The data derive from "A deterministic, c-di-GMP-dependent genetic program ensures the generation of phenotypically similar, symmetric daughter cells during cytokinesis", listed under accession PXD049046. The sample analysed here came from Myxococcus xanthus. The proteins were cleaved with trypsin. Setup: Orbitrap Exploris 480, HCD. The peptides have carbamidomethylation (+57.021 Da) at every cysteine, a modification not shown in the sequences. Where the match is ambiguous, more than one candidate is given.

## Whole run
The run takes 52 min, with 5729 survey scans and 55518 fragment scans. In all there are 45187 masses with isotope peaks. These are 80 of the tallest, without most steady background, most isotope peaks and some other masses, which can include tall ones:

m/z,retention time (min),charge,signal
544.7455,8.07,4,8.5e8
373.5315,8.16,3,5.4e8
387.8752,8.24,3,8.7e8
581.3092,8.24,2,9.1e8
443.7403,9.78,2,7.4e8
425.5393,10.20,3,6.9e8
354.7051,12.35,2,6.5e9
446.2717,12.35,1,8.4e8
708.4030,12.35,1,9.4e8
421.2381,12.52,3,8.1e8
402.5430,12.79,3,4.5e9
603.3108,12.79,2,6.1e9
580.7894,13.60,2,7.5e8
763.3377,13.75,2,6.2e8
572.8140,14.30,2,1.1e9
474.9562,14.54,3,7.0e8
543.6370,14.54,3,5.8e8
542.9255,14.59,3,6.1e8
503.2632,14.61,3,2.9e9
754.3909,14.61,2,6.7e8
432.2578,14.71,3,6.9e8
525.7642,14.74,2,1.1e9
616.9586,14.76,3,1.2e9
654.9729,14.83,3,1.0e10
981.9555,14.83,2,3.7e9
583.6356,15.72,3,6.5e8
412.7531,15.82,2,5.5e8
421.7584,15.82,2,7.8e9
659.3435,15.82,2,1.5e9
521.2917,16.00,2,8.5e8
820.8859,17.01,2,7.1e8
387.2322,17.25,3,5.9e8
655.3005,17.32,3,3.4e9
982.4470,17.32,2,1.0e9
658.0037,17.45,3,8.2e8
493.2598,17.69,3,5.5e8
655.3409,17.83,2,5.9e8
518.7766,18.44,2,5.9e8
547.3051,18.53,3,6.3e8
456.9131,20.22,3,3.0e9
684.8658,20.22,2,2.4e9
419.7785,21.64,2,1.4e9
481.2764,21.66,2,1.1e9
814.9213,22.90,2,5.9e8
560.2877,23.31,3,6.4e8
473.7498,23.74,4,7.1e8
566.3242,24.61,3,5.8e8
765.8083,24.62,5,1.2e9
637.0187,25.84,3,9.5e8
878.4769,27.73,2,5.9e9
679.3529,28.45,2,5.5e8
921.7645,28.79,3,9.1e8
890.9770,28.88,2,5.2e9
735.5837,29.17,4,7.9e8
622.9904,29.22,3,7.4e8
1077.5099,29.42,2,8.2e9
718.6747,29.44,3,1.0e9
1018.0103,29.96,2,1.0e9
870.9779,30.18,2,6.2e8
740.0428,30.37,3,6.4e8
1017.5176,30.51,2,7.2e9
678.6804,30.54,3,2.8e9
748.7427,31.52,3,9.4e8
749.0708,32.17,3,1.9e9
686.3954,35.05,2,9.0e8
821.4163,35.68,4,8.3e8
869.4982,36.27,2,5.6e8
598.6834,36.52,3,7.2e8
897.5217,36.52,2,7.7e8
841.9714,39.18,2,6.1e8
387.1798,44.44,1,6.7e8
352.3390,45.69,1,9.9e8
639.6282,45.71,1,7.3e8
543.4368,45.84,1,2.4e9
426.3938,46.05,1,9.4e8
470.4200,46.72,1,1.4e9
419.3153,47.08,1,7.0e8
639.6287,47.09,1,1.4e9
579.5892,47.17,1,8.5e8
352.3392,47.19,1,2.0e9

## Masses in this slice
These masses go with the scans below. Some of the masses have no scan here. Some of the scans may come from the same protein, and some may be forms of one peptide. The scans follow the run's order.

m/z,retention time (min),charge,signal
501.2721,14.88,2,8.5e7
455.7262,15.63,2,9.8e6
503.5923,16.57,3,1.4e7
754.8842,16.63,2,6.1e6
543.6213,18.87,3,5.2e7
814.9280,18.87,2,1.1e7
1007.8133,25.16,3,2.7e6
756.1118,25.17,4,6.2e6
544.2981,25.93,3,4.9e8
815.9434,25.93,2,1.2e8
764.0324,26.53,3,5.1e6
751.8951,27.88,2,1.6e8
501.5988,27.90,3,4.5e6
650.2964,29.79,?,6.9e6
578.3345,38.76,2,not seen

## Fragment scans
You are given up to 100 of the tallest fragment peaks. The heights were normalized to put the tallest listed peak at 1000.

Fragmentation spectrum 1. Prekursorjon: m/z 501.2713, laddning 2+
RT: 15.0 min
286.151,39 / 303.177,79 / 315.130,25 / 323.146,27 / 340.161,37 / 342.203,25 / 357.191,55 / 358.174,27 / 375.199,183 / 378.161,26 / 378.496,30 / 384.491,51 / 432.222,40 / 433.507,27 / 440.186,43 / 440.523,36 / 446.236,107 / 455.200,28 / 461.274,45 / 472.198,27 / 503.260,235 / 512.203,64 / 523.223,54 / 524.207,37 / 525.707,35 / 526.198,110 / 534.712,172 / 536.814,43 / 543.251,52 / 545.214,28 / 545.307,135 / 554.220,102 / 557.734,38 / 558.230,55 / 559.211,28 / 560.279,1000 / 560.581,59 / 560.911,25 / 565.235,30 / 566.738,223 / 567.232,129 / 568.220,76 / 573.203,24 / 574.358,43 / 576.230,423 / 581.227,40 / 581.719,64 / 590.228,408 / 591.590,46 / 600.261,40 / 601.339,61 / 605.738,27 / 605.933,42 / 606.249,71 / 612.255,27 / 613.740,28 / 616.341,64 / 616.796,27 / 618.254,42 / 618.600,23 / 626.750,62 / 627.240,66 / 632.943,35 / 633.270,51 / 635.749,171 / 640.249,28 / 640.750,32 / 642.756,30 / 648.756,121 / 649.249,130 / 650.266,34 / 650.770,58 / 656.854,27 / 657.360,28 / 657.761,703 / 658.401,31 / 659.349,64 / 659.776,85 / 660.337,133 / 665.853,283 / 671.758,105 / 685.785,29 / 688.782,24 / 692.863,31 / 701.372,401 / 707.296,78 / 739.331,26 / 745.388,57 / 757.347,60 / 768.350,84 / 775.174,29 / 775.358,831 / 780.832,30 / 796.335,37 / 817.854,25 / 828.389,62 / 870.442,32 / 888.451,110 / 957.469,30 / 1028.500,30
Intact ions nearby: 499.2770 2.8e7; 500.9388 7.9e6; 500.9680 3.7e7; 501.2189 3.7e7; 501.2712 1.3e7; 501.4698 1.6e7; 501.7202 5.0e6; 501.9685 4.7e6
Sequence: LIDDLEQR
Confidence in the match: 90%
Other candidates: none found
Fragment ions: 286.151: y2-NH3; 303.177: y2; 342.203: b3; 432.222: y3; 545.307: y4; 660.337: y5; 757.347: y6-H2O; 775.358: y6; 870.442: y7-H2O; 888.451: y7

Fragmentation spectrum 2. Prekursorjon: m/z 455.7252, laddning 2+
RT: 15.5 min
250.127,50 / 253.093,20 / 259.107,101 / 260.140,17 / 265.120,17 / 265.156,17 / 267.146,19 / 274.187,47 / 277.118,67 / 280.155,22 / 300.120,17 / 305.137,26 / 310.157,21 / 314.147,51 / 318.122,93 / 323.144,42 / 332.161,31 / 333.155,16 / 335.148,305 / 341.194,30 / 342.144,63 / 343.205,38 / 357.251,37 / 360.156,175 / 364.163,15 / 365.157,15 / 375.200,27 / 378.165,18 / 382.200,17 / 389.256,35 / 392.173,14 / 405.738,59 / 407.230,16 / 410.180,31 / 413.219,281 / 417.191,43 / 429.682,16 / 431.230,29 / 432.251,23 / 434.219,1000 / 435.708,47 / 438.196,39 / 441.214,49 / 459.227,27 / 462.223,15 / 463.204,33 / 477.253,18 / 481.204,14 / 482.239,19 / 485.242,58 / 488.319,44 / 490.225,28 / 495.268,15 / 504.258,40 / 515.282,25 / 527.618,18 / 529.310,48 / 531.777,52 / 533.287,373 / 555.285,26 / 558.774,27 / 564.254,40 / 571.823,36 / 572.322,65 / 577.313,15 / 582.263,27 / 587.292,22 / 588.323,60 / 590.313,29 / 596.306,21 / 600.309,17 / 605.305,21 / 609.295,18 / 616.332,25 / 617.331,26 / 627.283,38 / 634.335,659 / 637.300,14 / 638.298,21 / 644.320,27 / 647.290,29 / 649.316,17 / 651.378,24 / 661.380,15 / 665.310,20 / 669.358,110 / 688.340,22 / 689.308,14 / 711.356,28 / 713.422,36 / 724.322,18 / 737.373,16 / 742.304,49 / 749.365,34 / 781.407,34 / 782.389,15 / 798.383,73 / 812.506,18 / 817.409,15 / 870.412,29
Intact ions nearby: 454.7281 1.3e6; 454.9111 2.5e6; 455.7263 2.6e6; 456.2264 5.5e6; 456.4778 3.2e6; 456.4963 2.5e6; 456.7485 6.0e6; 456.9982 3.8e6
Sequence: EFTVVCR
Confidence in the match: 99%
Other candidates: none found
Fragment ions: 259.107: b2-H2O; 267.146: y4 2+; 277.118: b2; 318.122: y2-NH3; 335.148: y2; 360.156: b3-H2O; 378.165: b3; 382.200: y6-H2O 2+; 417.191: y3-NH3; 434.219: y3; 459.227: b4-H2O; 533.287: y4; 616.332: y5-H2O; 634.335: y5; 781.407: y6
Probably co-isolated: ARFETTFVKDHDEAR/4 at m/z 456.23, with 375.200: y3; 490.225: y4; 504.258: b4; 605.305: b5; 627.283: y5; 870.412: y7

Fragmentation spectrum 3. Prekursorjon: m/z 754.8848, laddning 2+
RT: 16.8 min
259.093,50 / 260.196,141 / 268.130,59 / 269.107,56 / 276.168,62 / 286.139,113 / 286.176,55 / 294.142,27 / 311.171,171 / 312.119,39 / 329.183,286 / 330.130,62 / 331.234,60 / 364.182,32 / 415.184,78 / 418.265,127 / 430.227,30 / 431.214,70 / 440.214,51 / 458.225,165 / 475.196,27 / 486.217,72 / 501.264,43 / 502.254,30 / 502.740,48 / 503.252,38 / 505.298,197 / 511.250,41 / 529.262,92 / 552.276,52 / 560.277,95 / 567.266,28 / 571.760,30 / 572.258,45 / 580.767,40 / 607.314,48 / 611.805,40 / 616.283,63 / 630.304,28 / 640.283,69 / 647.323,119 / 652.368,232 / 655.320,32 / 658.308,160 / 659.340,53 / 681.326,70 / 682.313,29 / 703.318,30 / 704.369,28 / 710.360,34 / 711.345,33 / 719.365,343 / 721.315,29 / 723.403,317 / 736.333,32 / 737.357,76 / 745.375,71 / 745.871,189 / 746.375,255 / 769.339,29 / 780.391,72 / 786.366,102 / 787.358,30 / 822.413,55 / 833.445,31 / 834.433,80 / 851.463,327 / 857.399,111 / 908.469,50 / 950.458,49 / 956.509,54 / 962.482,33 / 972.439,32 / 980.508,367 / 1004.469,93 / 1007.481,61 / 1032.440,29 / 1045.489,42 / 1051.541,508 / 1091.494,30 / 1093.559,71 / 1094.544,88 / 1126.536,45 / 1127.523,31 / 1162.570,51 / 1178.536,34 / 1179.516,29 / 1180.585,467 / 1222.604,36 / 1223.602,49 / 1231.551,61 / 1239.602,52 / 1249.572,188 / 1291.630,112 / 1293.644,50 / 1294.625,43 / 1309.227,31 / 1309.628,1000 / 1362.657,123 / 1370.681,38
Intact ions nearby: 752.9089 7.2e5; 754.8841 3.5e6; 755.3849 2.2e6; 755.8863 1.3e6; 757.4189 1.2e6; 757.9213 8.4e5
Sequence: AKEEAEQAFSSAIK
Confidence in the match: 99%
Other candidates: none found
Fragment ions: 259.093: EE internal; 260.196: y2; 311.171: b3-H2O; 312.119: EEA-H2O internal; 329.183: b3; 330.130: EEA internal; 331.234: y3; 418.265: y4; 430.227: a4; 440.214: b4-H2O; 458.225: b4; 501.264: a5; 502.740: b9 2+; 505.298: y5; 511.250: b5-H2O; 529.262: b5; 580.767: b11-H2O 2+; 616.283: b12-H2O 2+; 652.368: y6; 655.320: y12 2+; 658.308: b6; 710.360: y13-H2O 2+; 719.365: y13 2+; 723.403: y7; 745.871: prec-H2O 2+; 746.375: prec-NH3 2+; 769.339: b7-NH3; 786.366: b7; 833.445: y8-H2O; 834.433: y8-NH3; 851.463: y8; 857.399: b8; 980.508: y9; 1004.469: b9; 1051.541: y10; 1091.494: b10; 1162.570: y11-H2O; 1178.536: b11; 1180.585: y11; 1231.551: b12-H2O; 1249.572: b12; 1291.630: y12-H2O; 1309.628: y12; 1362.657: b13

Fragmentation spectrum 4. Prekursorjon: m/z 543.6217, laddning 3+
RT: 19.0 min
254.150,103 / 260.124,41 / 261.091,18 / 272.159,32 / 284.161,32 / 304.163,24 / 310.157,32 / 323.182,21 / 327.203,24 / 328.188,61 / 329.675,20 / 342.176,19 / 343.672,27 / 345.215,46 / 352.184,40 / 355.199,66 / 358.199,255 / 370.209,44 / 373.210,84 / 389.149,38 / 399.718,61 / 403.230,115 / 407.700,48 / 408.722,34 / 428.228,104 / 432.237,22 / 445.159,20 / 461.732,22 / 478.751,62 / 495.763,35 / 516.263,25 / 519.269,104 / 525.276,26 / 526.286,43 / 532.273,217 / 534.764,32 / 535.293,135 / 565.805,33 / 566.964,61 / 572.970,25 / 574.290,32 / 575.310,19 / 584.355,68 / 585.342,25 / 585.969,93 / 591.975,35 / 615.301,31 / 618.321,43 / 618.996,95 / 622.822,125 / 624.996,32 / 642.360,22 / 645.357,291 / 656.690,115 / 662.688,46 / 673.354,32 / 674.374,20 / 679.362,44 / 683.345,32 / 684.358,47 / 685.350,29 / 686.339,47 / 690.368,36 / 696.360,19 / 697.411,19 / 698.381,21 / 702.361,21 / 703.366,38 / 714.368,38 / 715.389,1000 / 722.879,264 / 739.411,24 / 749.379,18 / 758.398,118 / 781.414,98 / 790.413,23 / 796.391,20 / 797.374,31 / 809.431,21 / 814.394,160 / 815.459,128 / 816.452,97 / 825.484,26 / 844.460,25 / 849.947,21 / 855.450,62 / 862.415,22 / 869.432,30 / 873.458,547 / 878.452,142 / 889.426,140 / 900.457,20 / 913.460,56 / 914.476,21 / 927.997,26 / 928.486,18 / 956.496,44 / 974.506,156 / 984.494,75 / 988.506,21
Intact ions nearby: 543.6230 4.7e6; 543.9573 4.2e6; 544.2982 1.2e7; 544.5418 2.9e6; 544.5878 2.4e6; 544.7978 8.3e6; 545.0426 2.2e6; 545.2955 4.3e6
Sequence: LKDEEAQVALEVER
Confidence in the match: 99%
Other candidates: none found
Fragment ions: 304.163: y2; 323.182: y5 2+; 343.672: b6 2+; 370.209: AQVA internal; 399.718: y7-NH3 2+; 403.230: y3; 407.700: b7 2+; 445.159: DEEA internal; 532.273: y4; 615.301: b5; 645.357: y5; 686.339: b6; 698.381: y6-H2O; 749.379: y13-H2O 2+; 758.398: y13 2+; 796.391: b7-H2O; 797.374: b7-NH3; 814.394: b7; 815.459: y7; 913.460: b8; 984.494: b9
Probably co-isolated: LTGTPVSAWR/2 at m/z 544.30, with 272.159: b3; 373.210: b4; 432.237: y3; 519.269: y4; 715.389: y6; 873.458: y8; 974.506: y9

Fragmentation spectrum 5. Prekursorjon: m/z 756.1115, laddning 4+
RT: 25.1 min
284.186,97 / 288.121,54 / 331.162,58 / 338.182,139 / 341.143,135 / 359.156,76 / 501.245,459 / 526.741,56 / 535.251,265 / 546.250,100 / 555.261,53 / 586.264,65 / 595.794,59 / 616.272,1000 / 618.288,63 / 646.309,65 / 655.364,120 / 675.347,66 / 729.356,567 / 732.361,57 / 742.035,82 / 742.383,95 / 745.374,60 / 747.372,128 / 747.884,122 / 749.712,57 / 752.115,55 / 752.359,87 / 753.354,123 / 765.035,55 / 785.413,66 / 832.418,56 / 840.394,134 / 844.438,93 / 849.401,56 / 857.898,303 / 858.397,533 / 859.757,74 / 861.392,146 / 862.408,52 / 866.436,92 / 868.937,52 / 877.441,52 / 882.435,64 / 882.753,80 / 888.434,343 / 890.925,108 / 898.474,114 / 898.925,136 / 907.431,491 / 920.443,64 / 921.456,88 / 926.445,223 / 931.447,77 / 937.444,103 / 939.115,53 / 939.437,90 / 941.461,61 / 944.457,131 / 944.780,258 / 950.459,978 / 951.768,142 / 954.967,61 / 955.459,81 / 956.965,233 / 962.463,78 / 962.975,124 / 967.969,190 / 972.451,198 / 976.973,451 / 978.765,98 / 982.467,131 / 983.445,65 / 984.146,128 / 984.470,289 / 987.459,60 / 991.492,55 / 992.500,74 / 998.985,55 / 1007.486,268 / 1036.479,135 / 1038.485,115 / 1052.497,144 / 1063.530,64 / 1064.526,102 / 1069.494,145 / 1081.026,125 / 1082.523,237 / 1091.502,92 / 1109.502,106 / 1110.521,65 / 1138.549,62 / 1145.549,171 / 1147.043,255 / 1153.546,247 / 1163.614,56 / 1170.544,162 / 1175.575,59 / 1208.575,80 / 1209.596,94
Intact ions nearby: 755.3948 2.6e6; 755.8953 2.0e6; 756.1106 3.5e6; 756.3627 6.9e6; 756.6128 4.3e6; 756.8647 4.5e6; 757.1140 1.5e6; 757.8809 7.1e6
Sequence: ATGESGTKEFTVVCRIDTPNELDYYR
Confidence in the match: 99%
Other candidates: none found
Fragment ions: 288.121: TGE internal; 331.162: a4; 338.182: y2; 341.143: b4-H2O; 359.156: b4; 501.245: y3; 526.741: y8-NH3 2+; 535.251: y8 2+; 546.250: b11-H2O 2+; 555.261: b11 2+; 595.794: b12-H2O 2+; 616.272: y4; 729.356: y5; 732.361: b8; 765.035: b21 3+; 840.394: y6-H2O; 857.898: y13 2+; 858.397: y6; 861.392: b9; 868.937: b16 2+; 888.434: y22 3+; 898.925: y14-NH3 2+; 907.431: y14 2+; 926.445: b17 2+; 931.447: y23 3+; 950.459: y24 3+; 956.965: y15 2+; 967.969: b18-H2O 2+; 972.451: y7; 976.973: b18 2+; 984.146: y25 3+; 998.985: y16-NH3 2+; 1007.486: y16 2+; 1069.494: y8; 1081.026: y17 2+; 1082.523: b20 2+; 1091.502: b11-H2O; 1109.502: b11; 1145.549: y18 2+; 1147.043: b21 2+; 1170.544: y9; 1208.575: b12; 1209.596: y19 2+

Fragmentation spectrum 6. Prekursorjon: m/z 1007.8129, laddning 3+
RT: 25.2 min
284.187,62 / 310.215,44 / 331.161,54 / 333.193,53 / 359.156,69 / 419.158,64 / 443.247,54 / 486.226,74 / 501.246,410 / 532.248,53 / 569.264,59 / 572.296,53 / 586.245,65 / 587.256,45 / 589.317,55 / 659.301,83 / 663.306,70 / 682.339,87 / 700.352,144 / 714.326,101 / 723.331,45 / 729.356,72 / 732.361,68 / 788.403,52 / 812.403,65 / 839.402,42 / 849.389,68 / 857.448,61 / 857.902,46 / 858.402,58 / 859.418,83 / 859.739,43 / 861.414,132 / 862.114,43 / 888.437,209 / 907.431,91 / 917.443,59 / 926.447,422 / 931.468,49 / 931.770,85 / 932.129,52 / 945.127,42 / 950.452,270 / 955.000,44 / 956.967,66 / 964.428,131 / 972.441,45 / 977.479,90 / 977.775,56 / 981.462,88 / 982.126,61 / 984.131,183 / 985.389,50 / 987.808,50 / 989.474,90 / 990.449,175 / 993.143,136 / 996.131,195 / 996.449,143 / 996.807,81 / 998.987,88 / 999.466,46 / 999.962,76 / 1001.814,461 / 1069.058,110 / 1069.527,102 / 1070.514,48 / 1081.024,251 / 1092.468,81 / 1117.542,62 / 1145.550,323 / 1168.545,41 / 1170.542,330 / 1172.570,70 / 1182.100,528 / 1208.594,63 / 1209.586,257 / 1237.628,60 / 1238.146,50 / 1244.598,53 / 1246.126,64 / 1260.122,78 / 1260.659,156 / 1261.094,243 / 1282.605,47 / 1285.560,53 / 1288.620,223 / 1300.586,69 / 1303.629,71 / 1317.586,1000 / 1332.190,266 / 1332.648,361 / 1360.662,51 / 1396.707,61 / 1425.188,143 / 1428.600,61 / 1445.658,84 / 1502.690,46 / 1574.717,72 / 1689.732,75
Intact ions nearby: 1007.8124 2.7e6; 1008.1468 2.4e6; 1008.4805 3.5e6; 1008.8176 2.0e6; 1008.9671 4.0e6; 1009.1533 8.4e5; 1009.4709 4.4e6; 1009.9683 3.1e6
The same neutral mass as scan 5, in a different charge state and at about the same time. Recurring here: that scan's y13 2+, y14 2+, y15 2+, y17 2+, y18 2+, y19 2+, y24 3+ and y25 3+.
Sequence: ATGESGTKEFTVVCRIDTPNELDYYR
Confidence in the match: 99%
Other candidates: none found
Fragment ions: 331.161: a4; 359.156: b4; 501.246: y3; 586.245: b7-H2O; 729.356: y5; 732.361: b8; 812.403: b15 2+; 849.389: y13-NH3 2+; 857.902: y13 2+; 858.402: y6; 907.431: y14 2+; 917.443: b17-H2O 2+; 926.447: b17 2+; 950.452: y24 3+; 956.967: y15 2+; 972.441: y7; 984.131: y25 3+; 990.449: b10-H2O; 998.987: y16-NH3 2+; 1001.814: prec-H2O 3+; 1081.024: y17 2+; 1092.468: b11-NH3; 1145.550: y18 2+; 1170.542: y9; 1208.594: b12; 1209.586: y19 2+; 1260.122: y20 2+; 1261.094: b23 2+; 1285.560: y10; 1288.620: y21 2+; 1425.188: y24 2+

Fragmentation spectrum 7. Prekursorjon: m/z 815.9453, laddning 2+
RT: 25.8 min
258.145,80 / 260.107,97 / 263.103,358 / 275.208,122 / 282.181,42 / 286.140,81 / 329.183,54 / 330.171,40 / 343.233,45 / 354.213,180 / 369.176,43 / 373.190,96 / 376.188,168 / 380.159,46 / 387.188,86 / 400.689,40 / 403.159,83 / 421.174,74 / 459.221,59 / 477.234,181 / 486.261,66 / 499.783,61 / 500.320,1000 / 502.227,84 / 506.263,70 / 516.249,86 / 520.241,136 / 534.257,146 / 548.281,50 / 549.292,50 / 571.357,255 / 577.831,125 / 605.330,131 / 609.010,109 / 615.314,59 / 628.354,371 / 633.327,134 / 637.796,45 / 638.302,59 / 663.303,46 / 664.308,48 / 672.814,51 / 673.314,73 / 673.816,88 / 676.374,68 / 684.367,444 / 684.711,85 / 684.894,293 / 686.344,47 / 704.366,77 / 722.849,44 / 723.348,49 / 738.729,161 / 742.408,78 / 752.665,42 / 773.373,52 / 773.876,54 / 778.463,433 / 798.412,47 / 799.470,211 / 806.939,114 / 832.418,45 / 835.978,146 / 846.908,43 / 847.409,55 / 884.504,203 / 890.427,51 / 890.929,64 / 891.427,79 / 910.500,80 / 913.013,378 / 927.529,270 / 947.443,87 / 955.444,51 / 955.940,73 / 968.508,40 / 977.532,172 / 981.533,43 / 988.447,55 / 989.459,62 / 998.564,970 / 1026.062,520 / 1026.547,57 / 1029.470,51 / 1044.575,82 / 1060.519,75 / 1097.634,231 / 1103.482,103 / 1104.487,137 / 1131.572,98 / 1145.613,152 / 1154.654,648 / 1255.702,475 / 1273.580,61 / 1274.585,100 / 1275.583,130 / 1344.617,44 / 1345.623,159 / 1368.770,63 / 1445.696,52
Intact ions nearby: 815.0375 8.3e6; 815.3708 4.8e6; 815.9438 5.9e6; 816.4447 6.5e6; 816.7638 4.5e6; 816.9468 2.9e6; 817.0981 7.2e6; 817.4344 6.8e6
Sequence: FDITGVAQDLAPQKK
Confidence in the match: 99%
Other candidates: none found
Fragment ions: 258.145: TGV internal; 263.103: b2; 275.208: y2; 282.181: LAP internal; 329.183: TGVA internal; 354.213: PQK internal; 376.188: b3; 459.221: b4-H2O; 477.234: b4; 499.783: y9 2+; 500.320: y4; 506.263: a5; 516.249: b5-H2O; 534.257: b5; 571.357: y5; 577.831: y11 2+; 605.330: a6; 615.314: b6-H2O; 628.354: y12 2+; 633.327: b6; 676.374: y13-NH3 2+; 684.894: y13 2+; 686.344: b7-H2O; 704.366: b7; 742.408: y14 2+; 799.470: y7; 806.939: prec-H2O 2+; 832.418: b8; 910.500: y8-NH3; 927.529: y8; 947.443: b9; 981.533: y9-NH3; 998.564: y9; 1060.519: b10; 1097.634: y10; 1131.572: b11; 1154.654: y11; 1255.702: y12; 1368.770: y13
Probably co-isolated: VADTM(ox)ESFTVAGIDSTHDEMLR/3 at m/z 814.37, with 286.140: b3; 387.188: b4; 988.447: y8; 1103.482: y9; 1273.580: y11; 1344.617: y12

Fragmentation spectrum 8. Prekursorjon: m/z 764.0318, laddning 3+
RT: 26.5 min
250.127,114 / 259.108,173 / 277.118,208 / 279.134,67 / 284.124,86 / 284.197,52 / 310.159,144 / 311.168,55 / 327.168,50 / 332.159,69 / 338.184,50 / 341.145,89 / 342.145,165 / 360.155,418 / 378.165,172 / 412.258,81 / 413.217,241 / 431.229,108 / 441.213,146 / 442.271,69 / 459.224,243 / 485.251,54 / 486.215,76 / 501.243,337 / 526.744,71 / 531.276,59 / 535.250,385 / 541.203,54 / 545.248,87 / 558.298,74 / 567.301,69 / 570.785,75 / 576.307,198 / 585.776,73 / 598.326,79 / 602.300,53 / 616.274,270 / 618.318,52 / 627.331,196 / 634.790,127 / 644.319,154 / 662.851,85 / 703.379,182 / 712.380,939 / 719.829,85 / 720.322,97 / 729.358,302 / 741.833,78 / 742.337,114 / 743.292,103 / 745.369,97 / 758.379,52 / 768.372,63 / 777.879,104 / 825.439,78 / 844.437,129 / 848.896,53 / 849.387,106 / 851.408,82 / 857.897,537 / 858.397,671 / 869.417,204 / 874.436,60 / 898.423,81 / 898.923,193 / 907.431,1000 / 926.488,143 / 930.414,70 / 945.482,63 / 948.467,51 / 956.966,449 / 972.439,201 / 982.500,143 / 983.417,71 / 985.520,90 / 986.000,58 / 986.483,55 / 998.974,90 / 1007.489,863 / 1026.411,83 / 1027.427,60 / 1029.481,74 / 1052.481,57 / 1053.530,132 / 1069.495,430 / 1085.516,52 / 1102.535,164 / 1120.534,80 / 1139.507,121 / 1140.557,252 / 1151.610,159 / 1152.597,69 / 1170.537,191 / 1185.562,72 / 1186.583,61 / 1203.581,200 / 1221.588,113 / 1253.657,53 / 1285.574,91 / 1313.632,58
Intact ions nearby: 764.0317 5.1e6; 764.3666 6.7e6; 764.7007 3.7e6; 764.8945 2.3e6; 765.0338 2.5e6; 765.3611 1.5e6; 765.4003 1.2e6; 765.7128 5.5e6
Compared with scan 6, the neutral mass is about 731.34 Da lighter. The peaks in common include scan 6's y5, y6, y7, y9, y10, y13 2+, y14 2+ and y15 2+.
Sequence: EFTVVCRIDTPNELDYYR
Confidence in the match: 99%
Other candidates: none found
Fragment ions: 259.108: b2-H2O; 277.118: b2; 338.184: y2; 341.145: PNE internal; 360.155: b3-H2O; 378.165: b3; 459.224: b4-H2O; 501.243: y3; 526.744: y8-NH3 2+; 535.250: y8 2+; 545.248: CRID internal; 558.298: b5-H2O; 576.307: b5; 585.776: y9 2+; 602.300: b10-H2O 2+; 616.274: y4; 729.358: y5; 777.879: y12 2+; 848.896: y13-H2O 2+; 849.387: y13-NH3 2+; 857.897: y13 2+; 858.397: y6; 874.436: b7-H2O; 898.423: y14-H2O 2+; 898.923: y14-NH3 2+; 907.431: y14 2+; 956.966: y15 2+; 972.439: y7; 998.974: y16-NH3 2+; 1007.489: y16 2+; 1052.481: y8-NH3; 1069.495: y8; 1102.535: b9-H2O; 1120.534: b9; 1170.537: y9; 1203.581: b10-H2O; 1221.588: b10; 1285.574: y10

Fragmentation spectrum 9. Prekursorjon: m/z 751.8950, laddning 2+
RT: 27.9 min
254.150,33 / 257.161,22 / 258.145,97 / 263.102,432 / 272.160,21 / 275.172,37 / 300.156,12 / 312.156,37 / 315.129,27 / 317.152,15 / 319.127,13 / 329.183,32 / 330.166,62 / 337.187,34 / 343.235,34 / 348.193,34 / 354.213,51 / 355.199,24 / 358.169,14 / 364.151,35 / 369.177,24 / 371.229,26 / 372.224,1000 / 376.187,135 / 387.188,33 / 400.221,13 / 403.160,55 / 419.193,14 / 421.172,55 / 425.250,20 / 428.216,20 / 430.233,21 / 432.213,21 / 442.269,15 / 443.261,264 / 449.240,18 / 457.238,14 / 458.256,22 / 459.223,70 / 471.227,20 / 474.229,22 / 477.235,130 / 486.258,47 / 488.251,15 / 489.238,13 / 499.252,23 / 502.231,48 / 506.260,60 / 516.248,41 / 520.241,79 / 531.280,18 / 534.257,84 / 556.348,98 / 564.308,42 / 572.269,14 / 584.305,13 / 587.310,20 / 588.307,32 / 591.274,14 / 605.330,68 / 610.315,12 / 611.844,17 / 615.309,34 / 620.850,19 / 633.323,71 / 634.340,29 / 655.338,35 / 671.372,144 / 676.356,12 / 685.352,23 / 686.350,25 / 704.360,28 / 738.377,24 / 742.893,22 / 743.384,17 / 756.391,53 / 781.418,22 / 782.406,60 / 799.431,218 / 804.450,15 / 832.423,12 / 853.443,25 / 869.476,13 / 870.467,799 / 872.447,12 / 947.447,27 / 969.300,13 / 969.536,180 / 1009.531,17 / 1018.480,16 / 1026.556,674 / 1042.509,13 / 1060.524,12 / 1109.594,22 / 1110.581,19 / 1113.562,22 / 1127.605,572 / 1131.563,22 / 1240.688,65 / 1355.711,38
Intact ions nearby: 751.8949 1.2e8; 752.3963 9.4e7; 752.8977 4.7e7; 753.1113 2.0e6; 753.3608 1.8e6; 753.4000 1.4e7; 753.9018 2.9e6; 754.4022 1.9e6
Relative to scan 7, this peptide measures about 128.10 Da lighter. Shared peaks include that scan's b4, b5, b6, b7, b8, b9, b10 and b11. Moved by the same mass: that scan's y4 to 372.224 (y3 here), y5 to 443.261 (y4 here), y7 to 671.372 (y6 here), y8 to 799.431 (y7 here), y9 to 870.467 (y8 here).
Sequence: FDITGVAQDLAPQK
Confidence in the match: 99%
Other candidates: none found
Fragment ions: 254.150: ITG-H2O internal; 257.161: y2-H2O; 258.145: y2-NH3; 263.102: b2; 272.160: ITG internal; 275.172: y2; 300.156: DLA internal; 312.156: DIT-H2O internal; 315.129: AQD internal; 329.183: TGVA internal; 330.166: DIT internal; 348.193: a3; 354.213: y3-H2O; 355.199: y3-NH3; 371.229: ITGV internal; 372.224: y3; 376.187: b3; 387.188: DITG internal; 400.221: y7 2+; 425.250: y4-H2O; 428.216: AQDL internal; 443.261: y4; 449.240: a4; 459.223: b4-H2O; 477.235: b4; 506.260: a5; 516.248: b5-H2O; 534.257: b5; 556.348: y5; 564.308: y11 2+; 605.330: a6; 611.844: y12-H2O 2+; 615.309: b6-H2O; 620.850: y12 2+; 633.323: b6; 671.372: y6; 686.350: b7-H2O; 704.360: b7; 742.893: prec-H2O 2+; 743.384: prec-NH3 2+; 781.418: y7-H2O; 782.406: y7-NH3; 799.431: y7; 832.423: b8; 853.443: y8-NH3; 870.467: y8; 947.447: b9; 969.536: y9; 1009.531: y10-NH3; 1026.556: y10; 1060.524: b10; 1109.594: y11-H2O; 1110.581: y11-NH3; 1113.562: b11-H2O; 1127.605: y11; 1131.563: b11; 1240.688: y12; 1355.711: y13

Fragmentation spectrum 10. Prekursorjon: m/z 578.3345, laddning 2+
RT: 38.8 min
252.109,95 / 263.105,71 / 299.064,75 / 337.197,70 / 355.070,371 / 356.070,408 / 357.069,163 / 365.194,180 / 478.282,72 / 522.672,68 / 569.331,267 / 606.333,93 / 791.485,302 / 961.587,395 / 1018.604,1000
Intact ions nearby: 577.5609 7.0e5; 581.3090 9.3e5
Sequence: HGGILQYVLR
Confidence in the match: 99%
Other candidates: none found
Fragment ions: 252.109: b3; 337.197: a4; 365.194: b4; 478.282: b5; 569.331: prec-H2O 2+; 606.333: b6; 791.485: y6; 961.587: y8; 1018.604: y9

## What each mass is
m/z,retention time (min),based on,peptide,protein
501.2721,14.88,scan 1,LIDDLEQR,Flagellar assembly protein FliH (A0A4Y6DEC4)
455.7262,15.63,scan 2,EFTVVCR,acnA
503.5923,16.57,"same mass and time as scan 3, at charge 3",AKEEAEQAFSSAIK,Flagellar assembly protein FliH (A0A4Y6DEC4)
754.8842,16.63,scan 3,AKEEAEQAFSSAIK,Flagellar assembly protein FliH (A0A4Y6DEC4)
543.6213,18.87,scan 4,LKDEEAQVALEVER,Flagellar assembly protein FliH (A0A4Y6DEC4)
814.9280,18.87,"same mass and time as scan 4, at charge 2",LKDEEAQVALEVER,Flagellar assembly protein FliH (A0A4Y6DEC4)
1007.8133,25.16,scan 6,ATGESGTKEFTVVCRIDTPNELDYYR,acnA
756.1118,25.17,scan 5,ATGESGTKEFTVVCRIDTPNELDYYR,acnA
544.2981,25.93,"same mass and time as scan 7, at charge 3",FDITGVAQDLAPQKK,acnA
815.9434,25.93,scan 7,FDITGVAQDLAPQKK,acnA
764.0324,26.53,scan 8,EFTVVCRIDTPNELDYYR,acnA
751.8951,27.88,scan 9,FDITGVAQDLAPQK,acnA
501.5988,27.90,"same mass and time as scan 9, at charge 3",FDITGVAQDLAPQK,acnA
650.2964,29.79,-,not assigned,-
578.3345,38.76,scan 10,HGGILQYVLR,acnA

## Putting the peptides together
- Scans 1, 3 and 4: 3 peptides of Flagellar assembly protein FliH (BHS09_11725, A0A4Y6DEC4). These scans cover residues 16-29, 41-48 and 83-96 of its 162 residues.
- Scans 2, 5, 6, 7, 8, 9 and 10: 6 peptides of Aconitate hydratase (acnA, Q1DCK3). These scans cover residues 850-864 and 869-904 of its 909 residues.